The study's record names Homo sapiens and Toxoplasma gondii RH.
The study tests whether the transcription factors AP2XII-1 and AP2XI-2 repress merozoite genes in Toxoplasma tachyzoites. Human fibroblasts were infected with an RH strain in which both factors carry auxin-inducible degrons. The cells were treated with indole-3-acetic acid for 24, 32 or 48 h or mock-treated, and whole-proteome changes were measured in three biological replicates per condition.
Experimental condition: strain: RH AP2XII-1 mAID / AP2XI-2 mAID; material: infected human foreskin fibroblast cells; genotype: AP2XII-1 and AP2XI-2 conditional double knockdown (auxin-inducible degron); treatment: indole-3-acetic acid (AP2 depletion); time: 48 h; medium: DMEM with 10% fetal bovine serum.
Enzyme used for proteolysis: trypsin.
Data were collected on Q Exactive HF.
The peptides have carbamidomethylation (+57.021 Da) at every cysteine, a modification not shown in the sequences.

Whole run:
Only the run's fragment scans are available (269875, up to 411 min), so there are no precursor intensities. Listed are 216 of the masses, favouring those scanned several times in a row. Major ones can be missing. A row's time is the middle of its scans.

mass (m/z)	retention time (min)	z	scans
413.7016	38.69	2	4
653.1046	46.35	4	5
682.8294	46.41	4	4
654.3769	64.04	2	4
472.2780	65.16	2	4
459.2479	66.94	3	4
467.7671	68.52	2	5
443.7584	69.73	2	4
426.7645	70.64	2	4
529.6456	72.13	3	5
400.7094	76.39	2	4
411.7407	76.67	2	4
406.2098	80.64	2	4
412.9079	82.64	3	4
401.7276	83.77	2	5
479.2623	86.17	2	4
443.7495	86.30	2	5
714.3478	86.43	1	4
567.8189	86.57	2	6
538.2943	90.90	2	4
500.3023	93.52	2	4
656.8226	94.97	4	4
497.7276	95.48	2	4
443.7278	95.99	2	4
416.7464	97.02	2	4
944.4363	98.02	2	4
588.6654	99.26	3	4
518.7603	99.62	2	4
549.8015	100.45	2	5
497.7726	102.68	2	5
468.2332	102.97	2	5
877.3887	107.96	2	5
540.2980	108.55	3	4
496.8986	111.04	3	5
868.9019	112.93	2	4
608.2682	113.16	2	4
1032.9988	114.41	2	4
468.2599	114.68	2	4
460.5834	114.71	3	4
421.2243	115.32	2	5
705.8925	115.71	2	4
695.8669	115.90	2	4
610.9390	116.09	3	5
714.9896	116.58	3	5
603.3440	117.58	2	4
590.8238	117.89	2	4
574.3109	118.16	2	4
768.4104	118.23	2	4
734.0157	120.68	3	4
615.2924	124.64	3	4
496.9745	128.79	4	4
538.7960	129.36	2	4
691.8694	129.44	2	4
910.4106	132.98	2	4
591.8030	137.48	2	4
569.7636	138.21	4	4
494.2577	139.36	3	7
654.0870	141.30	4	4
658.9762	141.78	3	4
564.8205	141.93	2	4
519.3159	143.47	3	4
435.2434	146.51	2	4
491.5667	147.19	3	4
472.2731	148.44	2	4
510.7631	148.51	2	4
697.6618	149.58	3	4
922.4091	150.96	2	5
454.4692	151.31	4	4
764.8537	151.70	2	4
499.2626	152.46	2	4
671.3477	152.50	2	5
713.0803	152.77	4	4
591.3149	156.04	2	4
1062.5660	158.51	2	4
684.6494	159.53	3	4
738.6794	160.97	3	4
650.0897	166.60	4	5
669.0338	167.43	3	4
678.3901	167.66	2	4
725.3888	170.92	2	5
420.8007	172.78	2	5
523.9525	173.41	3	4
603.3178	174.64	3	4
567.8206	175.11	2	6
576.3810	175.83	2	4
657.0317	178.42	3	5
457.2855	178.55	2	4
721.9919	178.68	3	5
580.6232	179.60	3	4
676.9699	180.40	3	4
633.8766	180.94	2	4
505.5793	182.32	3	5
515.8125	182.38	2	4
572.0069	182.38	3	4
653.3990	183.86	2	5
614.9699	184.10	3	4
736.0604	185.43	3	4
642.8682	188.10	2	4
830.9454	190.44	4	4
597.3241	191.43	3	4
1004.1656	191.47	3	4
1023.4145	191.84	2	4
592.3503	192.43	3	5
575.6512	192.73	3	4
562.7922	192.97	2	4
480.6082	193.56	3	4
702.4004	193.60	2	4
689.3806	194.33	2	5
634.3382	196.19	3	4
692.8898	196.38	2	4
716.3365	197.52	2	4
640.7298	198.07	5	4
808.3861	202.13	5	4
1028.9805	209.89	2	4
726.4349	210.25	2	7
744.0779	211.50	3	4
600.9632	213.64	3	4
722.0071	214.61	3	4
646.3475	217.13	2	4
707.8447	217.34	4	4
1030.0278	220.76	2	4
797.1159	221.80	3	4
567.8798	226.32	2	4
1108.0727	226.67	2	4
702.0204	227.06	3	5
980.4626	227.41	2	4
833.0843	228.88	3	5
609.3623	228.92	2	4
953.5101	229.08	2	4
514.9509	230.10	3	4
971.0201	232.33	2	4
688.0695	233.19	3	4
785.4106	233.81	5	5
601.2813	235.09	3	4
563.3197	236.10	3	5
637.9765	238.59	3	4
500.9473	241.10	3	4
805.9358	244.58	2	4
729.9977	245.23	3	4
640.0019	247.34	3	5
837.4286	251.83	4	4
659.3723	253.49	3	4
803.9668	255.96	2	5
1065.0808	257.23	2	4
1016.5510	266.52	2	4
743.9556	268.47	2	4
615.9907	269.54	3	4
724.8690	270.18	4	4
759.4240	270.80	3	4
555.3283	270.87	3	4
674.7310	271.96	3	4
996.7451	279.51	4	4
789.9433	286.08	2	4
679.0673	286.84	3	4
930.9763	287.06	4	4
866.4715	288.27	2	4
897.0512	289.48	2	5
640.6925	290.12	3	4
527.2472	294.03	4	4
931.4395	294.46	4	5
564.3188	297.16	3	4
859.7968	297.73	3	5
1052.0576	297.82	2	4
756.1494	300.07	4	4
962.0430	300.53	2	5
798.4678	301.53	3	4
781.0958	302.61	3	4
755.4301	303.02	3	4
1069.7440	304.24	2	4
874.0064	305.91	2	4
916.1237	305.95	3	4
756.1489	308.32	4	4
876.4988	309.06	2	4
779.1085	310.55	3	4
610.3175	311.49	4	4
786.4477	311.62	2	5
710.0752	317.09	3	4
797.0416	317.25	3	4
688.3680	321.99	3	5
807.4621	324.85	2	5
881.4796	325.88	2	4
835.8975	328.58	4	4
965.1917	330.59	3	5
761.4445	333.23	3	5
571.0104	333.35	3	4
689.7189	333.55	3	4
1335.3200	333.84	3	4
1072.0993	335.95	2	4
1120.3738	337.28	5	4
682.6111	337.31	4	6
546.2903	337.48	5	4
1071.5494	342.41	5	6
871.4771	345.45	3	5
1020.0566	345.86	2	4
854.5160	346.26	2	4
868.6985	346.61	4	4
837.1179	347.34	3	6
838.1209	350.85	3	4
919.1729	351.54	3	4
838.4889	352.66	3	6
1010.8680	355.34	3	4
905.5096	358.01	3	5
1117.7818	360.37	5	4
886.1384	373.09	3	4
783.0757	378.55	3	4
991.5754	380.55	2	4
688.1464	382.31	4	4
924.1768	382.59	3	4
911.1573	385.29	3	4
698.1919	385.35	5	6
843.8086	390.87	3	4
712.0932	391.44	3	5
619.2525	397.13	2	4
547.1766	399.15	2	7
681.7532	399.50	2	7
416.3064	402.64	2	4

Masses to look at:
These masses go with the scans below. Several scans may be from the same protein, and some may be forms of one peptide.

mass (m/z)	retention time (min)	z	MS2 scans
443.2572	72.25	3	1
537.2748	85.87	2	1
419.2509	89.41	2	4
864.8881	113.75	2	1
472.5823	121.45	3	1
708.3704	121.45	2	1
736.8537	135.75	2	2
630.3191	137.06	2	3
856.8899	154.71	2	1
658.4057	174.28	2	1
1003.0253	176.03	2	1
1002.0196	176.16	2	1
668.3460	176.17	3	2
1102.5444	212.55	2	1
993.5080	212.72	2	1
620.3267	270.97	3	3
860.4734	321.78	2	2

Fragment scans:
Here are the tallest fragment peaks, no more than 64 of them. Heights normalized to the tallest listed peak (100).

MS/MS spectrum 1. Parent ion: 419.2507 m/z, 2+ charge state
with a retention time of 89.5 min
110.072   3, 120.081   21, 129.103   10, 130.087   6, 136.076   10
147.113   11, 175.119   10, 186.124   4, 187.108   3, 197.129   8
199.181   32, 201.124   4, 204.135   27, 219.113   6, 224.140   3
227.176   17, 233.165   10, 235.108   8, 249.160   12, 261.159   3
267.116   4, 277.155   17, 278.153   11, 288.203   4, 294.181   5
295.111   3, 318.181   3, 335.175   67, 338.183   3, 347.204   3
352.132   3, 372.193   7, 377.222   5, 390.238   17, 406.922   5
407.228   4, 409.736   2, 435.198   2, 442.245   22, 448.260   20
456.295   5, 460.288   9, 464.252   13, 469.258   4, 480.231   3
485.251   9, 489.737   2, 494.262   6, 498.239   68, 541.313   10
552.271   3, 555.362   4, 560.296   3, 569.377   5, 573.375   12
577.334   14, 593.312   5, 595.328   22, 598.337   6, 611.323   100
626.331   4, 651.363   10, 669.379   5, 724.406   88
Peptide call: ILLYMGK (very high)
Annotated peaks:
ion	m/z
y1-H2O	129.103
y1-NH3	130.087
Y immonium	136.076
y1	147.113
y2-H2O	186.124
y2-NH3	187.108
a2	199.181
y2	204.135
b2	227.176
LY-CO internal	249.160
YM-CO internal	267.116
LY internal	277.155
YM internal	295.111
y3	335.175
YMG internal	352.132
LLY internal	390.238
y4-H2O	480.231
y4	498.239
y5	611.323
y6	724.406

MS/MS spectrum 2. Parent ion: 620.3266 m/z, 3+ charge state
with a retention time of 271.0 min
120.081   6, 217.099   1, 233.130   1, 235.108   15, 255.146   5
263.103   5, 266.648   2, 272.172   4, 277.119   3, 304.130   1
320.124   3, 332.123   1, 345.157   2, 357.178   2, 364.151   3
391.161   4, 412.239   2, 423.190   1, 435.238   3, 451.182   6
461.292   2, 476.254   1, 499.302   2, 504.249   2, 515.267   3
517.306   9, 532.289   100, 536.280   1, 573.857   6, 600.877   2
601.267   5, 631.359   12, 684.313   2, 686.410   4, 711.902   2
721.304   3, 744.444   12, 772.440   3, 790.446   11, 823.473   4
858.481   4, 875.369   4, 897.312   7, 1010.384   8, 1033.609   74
Peptide call: DFSSFEIPLHLISEPK (high)
Annotated peaks:
ion	m/z
F immonium	120.081
a2	235.108
b2	263.103
b3-H2O	332.123
SFE internal	364.151
y7²⁺	412.239
SSFE internal	451.182
IPLH internal	461.292
y9²⁺	517.306
y10²⁺	573.857
y6	686.410
y12²⁺	711.902
y7	823.473
y9	1033.609

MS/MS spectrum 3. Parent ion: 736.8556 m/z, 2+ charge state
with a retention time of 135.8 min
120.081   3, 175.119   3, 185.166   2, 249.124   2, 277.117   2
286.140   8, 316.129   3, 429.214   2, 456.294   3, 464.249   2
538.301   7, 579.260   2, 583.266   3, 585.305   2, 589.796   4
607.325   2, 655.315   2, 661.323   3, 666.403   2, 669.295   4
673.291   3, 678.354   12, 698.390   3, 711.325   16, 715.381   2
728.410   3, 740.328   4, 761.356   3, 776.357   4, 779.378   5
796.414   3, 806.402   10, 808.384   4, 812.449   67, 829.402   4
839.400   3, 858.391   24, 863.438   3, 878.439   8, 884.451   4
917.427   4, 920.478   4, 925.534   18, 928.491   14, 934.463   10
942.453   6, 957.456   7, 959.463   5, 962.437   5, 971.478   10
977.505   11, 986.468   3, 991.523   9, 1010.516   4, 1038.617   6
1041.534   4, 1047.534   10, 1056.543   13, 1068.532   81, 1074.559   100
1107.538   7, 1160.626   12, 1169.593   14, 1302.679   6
Peptide call: FEQPIFGANYMR (very high)
Annotated peaks:
ion	m/z
F immonium	120.081
y1	175.119
a2	249.124
b2	277.117
y4	583.266
y6	711.325
y7	858.391
y8	971.478
b9-H2O	986.468
y9	1068.532
Looks chimeric with: AVDIPGLEAATPYR (2+), giving b3 286.140, y5 607.325, y6 678.354, y9 977.505, y10 1074.559, y12 1302.679

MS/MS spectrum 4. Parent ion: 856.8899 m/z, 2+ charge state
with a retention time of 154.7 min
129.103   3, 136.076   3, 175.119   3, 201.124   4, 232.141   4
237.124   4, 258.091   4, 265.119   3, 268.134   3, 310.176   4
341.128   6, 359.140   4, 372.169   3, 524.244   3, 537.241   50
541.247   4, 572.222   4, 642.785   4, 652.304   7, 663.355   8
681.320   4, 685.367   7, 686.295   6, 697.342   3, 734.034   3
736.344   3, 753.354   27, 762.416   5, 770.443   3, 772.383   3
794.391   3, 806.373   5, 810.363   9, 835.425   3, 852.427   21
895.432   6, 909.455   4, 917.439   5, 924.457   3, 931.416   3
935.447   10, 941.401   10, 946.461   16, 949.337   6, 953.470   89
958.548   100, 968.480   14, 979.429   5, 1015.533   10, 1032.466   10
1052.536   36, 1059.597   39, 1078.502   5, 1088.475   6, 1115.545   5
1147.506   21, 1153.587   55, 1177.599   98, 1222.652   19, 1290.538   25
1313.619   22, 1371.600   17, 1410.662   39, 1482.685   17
Peptide call: (+42.01)-MEPCTVTVTDFTGGR (very high)
Annotated peaks:
ion	m/z
y1	175.119
y2	232.141
PCT-H2O internal	341.128
PCT internal	359.140
y6	652.304
y7	753.354
y8	852.427
y9	953.470
y10	1052.536
y11	1153.587
y12	1313.619
y13	1410.662
Looks chimeric with: SLSDSYTPVVAAAFQR (2+), giving b2 201.124, y6 663.355, y9 958.548, y10 1059.597, y11 1222.652

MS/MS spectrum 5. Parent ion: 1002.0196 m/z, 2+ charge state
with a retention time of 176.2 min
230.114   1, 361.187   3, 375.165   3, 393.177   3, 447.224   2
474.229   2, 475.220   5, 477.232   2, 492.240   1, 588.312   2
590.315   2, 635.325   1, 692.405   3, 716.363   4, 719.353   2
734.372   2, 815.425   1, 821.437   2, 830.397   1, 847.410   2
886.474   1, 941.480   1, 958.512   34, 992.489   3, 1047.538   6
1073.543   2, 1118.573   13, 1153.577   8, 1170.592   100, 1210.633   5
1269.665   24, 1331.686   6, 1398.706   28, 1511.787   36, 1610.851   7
Peptide call: QTYVLEVPDHETVGFLR (very high)
Annotated peaks:
ion	m/z
b2	230.114
b3-H2O	375.165
b3	393.177
b4-H2O	474.229
b4-NH3	475.220
b4	492.240
b5-NH3	588.312
y11²⁺	635.325
y6	692.405
b6-H2O	716.363
b6	734.372
b7-H2O	815.425
y8-NH3	941.480
y8	958.512
y9	1073.543
y10-NH3	1153.577
y10	1170.592
y11	1269.665
y12	1398.706
y13	1511.787
y14	1610.851

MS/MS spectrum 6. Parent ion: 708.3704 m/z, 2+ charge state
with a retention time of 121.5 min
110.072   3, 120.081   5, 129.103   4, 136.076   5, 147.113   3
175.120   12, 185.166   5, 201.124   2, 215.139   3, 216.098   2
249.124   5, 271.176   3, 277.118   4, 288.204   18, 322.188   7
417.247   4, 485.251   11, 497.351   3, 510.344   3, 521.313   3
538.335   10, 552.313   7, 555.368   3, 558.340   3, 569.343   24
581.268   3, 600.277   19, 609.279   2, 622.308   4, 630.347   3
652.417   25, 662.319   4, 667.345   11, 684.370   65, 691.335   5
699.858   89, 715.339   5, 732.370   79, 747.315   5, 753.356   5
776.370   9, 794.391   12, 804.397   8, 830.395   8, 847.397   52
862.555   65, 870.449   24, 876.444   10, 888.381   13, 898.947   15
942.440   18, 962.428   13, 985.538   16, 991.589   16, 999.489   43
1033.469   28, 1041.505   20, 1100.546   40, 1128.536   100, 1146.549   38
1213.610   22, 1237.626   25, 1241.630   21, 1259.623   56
Peptide call: RLLADDWEELR (very high)
Annotated peaks:
ion	m/z
y1	175.120
y2-NH3	271.176
y2	288.204
y3	417.247
b5-NH3	552.313
b5	569.343
b6-NH3	667.345
b6	684.370
p-NH3²⁺	699.858
y5-NH3	715.339
y5	732.370
y6	847.397
b7	870.449
y7	962.428
b8	999.489
y8	1033.469
a9	1100.546
b9	1128.536
y9	1146.549
b10	1241.630
y10	1259.623

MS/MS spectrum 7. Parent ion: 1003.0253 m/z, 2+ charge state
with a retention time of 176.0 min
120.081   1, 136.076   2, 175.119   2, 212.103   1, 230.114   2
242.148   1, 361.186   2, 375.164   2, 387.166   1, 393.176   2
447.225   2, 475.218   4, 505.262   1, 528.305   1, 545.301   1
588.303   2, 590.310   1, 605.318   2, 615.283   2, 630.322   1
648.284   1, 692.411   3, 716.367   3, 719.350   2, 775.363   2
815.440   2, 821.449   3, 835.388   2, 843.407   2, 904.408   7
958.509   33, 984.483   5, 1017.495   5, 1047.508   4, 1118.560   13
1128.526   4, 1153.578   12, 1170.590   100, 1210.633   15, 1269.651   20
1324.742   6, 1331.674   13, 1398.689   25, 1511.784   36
Peptide call: QTYVLEVPDHETVGFLR with an M+2 precursor (very high)
Annotated peaks:
ion	m/z
F immonium	120.081
Y immonium	136.076
y1	175.119
b2-H2O	212.103
b2	230.114
b3-H2O	375.164
b3	393.176
b4-NH3	475.218
YVLE internal	505.262
b5-NH3	588.303
b5	605.318
y6	692.411
b6-H2O	716.367
b7-H2O	815.440
y7	821.449
y8	958.509
y10-NH3	1153.578
y10	1170.590
y11	1269.651
y12	1398.689
y13	1511.784

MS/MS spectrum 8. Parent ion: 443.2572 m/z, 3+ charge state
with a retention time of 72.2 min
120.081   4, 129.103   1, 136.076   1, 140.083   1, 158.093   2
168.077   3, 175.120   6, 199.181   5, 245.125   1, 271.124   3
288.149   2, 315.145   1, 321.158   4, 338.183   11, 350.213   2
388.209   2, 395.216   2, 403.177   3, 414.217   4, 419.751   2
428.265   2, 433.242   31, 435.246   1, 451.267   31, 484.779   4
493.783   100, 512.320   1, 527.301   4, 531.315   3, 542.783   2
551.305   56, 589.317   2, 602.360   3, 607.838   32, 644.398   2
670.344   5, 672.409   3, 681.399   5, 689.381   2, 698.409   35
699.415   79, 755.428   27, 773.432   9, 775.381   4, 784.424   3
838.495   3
Peptide call: IIDMRPGLVASR (very high)
Annotated peaks:
ion	m/z
y1-NH3	158.093
y1	175.120
a2	199.181
y2-NH3	245.125
MR internal	288.149
y7²⁺	350.213
DMR internal	403.177
y8-NH3²⁺	419.751
y8²⁺	428.265
y9-H2O²⁺	484.779
y9²⁺	493.783
y10-NH3²⁺	542.783
y10²⁺	551.305
y6	602.360
y11²⁺	607.838
y7-H2O	681.399
y7	699.415
y8-NH3	838.495

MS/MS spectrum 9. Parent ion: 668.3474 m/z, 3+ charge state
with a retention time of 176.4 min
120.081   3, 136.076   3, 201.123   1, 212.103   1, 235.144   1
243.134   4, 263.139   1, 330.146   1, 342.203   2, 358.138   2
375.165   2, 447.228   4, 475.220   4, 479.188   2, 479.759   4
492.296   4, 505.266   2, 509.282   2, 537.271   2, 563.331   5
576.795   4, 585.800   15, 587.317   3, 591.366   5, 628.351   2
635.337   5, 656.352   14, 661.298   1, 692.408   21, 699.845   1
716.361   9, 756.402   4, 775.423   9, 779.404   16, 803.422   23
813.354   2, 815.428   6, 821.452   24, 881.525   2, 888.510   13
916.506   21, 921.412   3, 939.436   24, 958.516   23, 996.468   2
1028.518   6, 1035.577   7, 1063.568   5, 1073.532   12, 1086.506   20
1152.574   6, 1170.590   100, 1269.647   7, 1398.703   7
Same neutral mass as scan 5, at another charge and at about the same time. Recurring here: that scan's y6, y8, y9, y10, y11, y11²⁺ and y12.
Peptide call: QTYVLEVPDHETVGFLR (very high)
Annotated peaks:
ion	m/z
F immonium	120.081
Y immonium	136.076
TV internal	201.123
b2-H2O	212.103
YV-CO internal	235.144
LE internal	243.134
YV internal	263.139
VLE internal	342.203
b3-H2O	375.165
b4-NH3	475.220
PDHE internal	479.188
y8²⁺	479.759
y4	492.296
YVLE internal	505.266
y9²⁺	537.271
y10-H2O²⁺	576.795
y10²⁺	585.800
b5-H2O	587.317
y5	591.366
y11²⁺	635.337
y6	692.408
y12²⁺	699.845
b6-H2O	716.361
y13²⁺	756.402
b7-H2O	815.428
y7	821.452
y8	958.516
y9	1073.532
y10-H2O	1152.574
y10	1170.590
y11	1269.647
y12	1398.703

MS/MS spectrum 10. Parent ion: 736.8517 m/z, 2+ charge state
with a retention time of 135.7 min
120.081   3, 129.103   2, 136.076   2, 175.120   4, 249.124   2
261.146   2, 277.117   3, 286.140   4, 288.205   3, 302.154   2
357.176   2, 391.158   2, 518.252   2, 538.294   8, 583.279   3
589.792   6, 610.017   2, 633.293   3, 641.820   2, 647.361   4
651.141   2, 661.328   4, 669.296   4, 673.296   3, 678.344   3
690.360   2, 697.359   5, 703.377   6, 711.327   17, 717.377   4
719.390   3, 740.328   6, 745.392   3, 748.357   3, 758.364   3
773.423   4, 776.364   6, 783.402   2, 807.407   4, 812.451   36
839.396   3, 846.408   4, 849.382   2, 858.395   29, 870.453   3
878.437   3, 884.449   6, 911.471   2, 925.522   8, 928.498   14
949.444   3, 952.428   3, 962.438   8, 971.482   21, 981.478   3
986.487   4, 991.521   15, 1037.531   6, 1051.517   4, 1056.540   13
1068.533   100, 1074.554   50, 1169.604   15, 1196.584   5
Same precursor as scan 3 and at about the same time. Shared peaks include scan 3's b2, y1, y6, y7, y8 and y9.
Peptide call: FEQPIFGANYMR (high)
Annotated peaks:
ion	m/z
F immonium	120.081
Y immonium	136.076
y1	175.120
a2	249.124
b2	277.117
y6	711.327
y7	858.395
y8	971.482
y9	1068.533
y10	1196.584

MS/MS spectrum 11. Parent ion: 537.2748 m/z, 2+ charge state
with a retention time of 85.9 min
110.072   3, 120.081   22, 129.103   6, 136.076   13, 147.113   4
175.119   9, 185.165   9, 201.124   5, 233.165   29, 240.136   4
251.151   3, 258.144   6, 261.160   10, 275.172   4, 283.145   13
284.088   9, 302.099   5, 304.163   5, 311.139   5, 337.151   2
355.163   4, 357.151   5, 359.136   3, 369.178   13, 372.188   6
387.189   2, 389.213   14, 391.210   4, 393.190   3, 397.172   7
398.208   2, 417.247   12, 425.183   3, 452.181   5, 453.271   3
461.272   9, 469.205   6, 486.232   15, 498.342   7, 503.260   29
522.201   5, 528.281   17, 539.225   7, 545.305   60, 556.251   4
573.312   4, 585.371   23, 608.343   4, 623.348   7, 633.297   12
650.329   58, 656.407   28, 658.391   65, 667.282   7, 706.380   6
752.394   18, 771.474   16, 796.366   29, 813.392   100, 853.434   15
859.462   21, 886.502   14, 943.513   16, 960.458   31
Peptide call: LFYFNNQK (very high)
Annotated peaks:
ion	m/z
F immonium	120.081
y1-H2O	129.103
Y immonium	136.076
y1	147.113
a2	233.165
y2-NH3	258.144
b2	261.160
y2	275.172
FY-CO internal	283.145
FY internal	311.139
NNQ internal	357.151
y3-NH3	372.188
y3	389.213
YFN internal	425.183
y4-NH3	486.232
y4	503.260
YFNN internal	539.225
y5-NH3	633.297
y5	650.329
y6-NH3	796.366
y6	813.392
y7	960.458

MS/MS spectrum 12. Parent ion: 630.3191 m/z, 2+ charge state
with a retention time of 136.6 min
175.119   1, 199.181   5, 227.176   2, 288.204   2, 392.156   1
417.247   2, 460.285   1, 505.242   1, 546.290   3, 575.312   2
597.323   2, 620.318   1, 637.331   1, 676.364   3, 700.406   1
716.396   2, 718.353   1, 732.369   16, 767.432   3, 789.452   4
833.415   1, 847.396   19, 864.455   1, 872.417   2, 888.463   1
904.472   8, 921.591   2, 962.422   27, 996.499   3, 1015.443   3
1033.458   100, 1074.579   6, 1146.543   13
Relative to scan 6, the neutral mass is about 156.10 Da lighter. Recurring here: that scan's y1, y2, y3, y5, y6, y7, y8 and y9.
Peptide call: LLADDWEELR (very high)
Annotated peaks:
ion	m/z
y1	175.119
a2	199.181
b2	227.176
y2	288.204
y3	417.247
y4	546.290
y5	732.369
y6	847.396
y7	962.422
y8-H2O	1015.443
y8	1033.458
y9	1146.543

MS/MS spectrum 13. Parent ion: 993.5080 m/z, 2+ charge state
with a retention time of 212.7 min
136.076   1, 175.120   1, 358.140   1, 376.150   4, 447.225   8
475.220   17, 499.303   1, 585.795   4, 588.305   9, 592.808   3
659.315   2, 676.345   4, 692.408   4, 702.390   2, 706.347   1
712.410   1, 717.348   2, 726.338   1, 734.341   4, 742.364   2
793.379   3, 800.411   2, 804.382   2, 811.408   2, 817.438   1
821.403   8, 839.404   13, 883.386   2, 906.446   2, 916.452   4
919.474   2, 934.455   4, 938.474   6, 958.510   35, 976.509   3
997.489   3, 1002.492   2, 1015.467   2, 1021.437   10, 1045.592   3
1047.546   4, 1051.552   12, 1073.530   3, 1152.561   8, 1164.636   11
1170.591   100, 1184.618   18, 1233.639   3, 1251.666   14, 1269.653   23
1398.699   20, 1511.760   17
Relative to scan 9, the neutral mass is about 17.02 Da lighter. The peaks in common include scan 9's y6, y8, y9, y10, y10²⁺, y11 and y12.
Peptide call: (-17.03)-QTYVLEVPDHETVGFLR (very high)
Annotated peaks:
ion	m/z
Y immonium	136.076
y1	175.120
b3-H2O	358.140
b3	376.150
a4	447.225
b4	475.220
y10²⁺	585.795
b5	588.305
y6	692.408
b6	717.348
b16²⁺	906.446
y8	958.510
y9	1073.530
y10-H2O	1152.561
y10	1170.591
y11-H2O	1251.666
y11	1269.653
y12	1398.699
y13	1511.760

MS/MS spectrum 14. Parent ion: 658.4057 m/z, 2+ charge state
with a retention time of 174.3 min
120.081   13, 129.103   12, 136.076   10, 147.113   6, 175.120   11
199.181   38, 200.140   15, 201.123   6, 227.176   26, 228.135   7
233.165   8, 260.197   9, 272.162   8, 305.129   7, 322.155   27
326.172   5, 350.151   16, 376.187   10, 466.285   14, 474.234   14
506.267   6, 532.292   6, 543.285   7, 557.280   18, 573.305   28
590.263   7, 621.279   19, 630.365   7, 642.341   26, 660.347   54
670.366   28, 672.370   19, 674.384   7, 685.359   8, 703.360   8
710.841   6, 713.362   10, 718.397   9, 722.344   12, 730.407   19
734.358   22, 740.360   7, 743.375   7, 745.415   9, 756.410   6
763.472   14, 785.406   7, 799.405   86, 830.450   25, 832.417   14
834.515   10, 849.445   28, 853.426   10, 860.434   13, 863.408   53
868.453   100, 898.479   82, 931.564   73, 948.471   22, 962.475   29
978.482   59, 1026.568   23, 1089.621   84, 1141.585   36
Peptide call: ILASPAFSAVVLK (very high)
Annotated peaks:
ion	m/z
F immonium	120.081
y1-H2O	129.103
y1	147.113
a2	199.181
b2	227.176
y2	260.197
LAS internal	272.162
y9²⁺	466.285
PAFSA internal	474.234
PAFSAV internal	573.305
y7	763.472
y8	834.515
y9	931.564
Looks chimeric with: LLLFDYDKVELANM(+15.99)NR (3+), giving y1 175.120, y5 621.279, y6 734.358, y7 863.408, y8 962.475

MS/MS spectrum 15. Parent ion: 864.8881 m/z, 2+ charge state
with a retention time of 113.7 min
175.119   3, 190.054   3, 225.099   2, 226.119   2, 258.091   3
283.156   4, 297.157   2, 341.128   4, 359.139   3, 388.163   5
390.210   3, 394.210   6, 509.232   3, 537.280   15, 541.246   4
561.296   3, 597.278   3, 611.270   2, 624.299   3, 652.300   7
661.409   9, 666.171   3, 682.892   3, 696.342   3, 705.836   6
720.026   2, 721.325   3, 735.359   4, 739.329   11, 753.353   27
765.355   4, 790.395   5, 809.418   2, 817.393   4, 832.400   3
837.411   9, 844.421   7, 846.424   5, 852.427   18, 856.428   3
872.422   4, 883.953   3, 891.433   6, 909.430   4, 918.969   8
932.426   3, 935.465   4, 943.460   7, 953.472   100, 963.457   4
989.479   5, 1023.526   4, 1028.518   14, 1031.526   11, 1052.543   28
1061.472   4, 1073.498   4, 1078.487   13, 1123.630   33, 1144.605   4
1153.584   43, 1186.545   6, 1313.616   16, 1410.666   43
Against scan 4, this peptide measures about 16.00 Da heavier. Shared peaks include scan 4's y6, y7, y8, y9, y10, y11, y12 and y13.
Peptide call: (+42.01)-M(+15.99)EPCTVTVTDFTGGR (very high)
Annotated peaks:
ion	m/z
y1	175.119
b1	190.054
PC internal	258.091
PCT-H2O internal	341.128
PCT internal	359.139
y4	390.210
y5	537.280
y6	652.300
y13²⁺	705.836
y7	753.353
y8	852.427
y9-H2O	935.465
y9	953.472
y10	1052.543
y11	1153.584
y12	1313.616
y13	1410.666

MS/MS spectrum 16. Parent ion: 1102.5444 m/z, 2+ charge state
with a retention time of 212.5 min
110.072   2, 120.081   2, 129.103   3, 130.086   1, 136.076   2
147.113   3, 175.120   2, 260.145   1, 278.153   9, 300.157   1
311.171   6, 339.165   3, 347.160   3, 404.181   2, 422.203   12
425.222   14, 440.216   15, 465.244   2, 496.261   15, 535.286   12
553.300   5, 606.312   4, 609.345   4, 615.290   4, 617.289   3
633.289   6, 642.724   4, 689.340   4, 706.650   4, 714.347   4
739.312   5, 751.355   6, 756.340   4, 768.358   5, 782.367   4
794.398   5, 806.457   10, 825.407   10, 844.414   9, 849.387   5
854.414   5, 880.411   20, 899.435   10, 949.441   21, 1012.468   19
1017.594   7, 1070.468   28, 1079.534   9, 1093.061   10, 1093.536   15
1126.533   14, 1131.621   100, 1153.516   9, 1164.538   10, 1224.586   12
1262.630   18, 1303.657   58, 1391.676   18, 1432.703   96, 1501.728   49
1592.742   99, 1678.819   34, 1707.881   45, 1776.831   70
Peptide call: none found

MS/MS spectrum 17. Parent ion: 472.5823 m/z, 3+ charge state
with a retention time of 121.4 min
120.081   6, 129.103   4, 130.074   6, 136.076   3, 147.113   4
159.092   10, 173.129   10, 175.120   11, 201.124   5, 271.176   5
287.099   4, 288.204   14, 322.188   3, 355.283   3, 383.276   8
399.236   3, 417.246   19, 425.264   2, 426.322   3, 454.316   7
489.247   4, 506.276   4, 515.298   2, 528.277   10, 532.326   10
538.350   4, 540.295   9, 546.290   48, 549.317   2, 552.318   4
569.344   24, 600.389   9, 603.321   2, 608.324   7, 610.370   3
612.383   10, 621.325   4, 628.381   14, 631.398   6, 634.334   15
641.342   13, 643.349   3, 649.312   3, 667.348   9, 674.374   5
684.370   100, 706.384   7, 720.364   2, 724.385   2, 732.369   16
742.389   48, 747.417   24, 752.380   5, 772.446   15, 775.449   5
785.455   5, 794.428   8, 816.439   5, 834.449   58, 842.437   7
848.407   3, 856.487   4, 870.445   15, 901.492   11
The same neutral mass as scan 6, at another charge and at about the same time. Recurring here: that scan's b5, b6, b7, y1, y2, y3 and y5.
Peptide call: RLLADDWEELR (very high)
Annotated peaks:
ion	m/z
W immonium	159.092
y1	175.120
y2-NH3	271.176
y2	288.204
a3	355.283
b3	383.276
y3-H2O	399.236
y3	417.246
a4	426.322
b4	454.316
y4-H2O	528.277
y4	546.290
b5-NH3	552.318
b5	569.344
b6-NH3	667.348
b6	684.370
y5	732.369
b7	870.445

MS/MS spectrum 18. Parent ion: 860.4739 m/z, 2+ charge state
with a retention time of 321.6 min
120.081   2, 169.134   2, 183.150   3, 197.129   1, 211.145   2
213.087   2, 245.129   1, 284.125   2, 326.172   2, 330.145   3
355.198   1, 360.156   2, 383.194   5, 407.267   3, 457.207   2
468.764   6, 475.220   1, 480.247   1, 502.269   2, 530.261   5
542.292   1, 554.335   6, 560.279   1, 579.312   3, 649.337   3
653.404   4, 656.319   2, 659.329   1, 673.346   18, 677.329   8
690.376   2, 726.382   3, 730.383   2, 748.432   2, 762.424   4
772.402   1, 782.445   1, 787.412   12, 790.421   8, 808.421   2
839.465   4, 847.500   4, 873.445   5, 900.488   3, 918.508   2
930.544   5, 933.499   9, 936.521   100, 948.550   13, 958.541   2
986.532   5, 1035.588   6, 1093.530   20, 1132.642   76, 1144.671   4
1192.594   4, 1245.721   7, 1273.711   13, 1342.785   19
Peptide call: ETFPLPVPGEVFFLK (very high)
Annotated peaks:
ion	m/z
F immonium	120.081
PV-CO internal	169.134
PL-CO internal	183.150
PV internal	197.129
PL internal	211.145
b2-H2O	213.087
FP internal	245.129
PGE internal	284.125
b3-H2O	360.156
VPGE internal	383.194
y3	407.267
b4-H2O	457.207
y8²⁺	468.764
b4	475.220
PVPGE internal	480.247
PGEVF internal	530.261
y4	554.335
PVPGEV internal	579.312
y5	653.404
PGEVFF internal	677.329
y6	782.445
y7	839.465
y8-H2O	918.508
y8	936.521
y9	1035.588
y10	1132.642
y11	1245.721
y12	1342.785
Looks chimeric with: LVVIAHDVTPVELVCFIPQLCR (3+), giving y5 673.346, b7 748.432, b8 847.500, y7 933.499, b9 948.550, y8 1093.530, b11 1144.671, y9 1192.594, b12 1273.711

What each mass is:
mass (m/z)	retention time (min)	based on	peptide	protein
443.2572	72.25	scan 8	IIDMRPGLVASR	Putative ubiquitin (B6KH70)
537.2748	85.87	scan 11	LFYFNNQK	Putative ubiquitin (B6KH70)
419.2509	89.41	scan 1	ILLYMGK	Putative ubiquitin (B6KH70)
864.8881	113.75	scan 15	(+42.01)-M(+15.99)EPCTVTVTDFTGGR	Putative ubiquitin (B6KH70)
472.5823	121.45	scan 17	RLLADDWEELR	Putative ubiquitin (B6KH70)
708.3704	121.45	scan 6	RLLADDWEELR	Putative ubiquitin (B6KH70)
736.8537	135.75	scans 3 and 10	FEQPIFGANYMR	Arabinogalactan protein, putative (V4ZN38)
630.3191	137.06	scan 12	LLADDWEELR	Putative ubiquitin (B6KH70)
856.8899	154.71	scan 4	(+42.01)-MEPCTVTVTDFTGGR	Putative ubiquitin (B6KH70)
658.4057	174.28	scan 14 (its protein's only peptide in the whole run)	ILASPAFSAVVLK	Uncharacterized protein (B6KA28) (rests on one peptide)
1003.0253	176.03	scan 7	QTYVLEVPDHETVGFLR with an M+2 precursor	Putative ubiquitin (B6KH70)
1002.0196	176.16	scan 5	QTYVLEVPDHETVGFLR	Putative ubiquitin (B6KH70)
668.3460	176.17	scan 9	QTYVLEVPDHETVGFLR	Putative ubiquitin (B6KH70)
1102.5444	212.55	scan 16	not assigned	-
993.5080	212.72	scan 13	(-17.03)-QTYVLEVPDHETVGFLR	Putative ubiquitin (B6KH70)
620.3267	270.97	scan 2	DFSSFEIPLHLISEPK	Arabinogalactan protein, putative (V4ZN38)
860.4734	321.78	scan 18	ETFPLPVPGEVFFLK	Arabinogalactan protein, putative (V4ZN38)

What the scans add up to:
- Scans 1, 4, 5, 6, 7, 8, 9, 11, 12, 13, 15 and 17: 7 peptides of Putative ubiquitin (BN1205_003330, B6KH70, Toxoplasma gondii). These scans cover residues 1-15, 40-58, 115-131, 156-166 and 182-189 of its 216 residues.
- Scans 2, 3, 10 and 18: 3 peptides of Arabinogalactan protein, putative (BN1205_081305, V4ZN38, Toxoplasma gondii). These scans cover residues 15-29 and 70-97 of its 328 residues.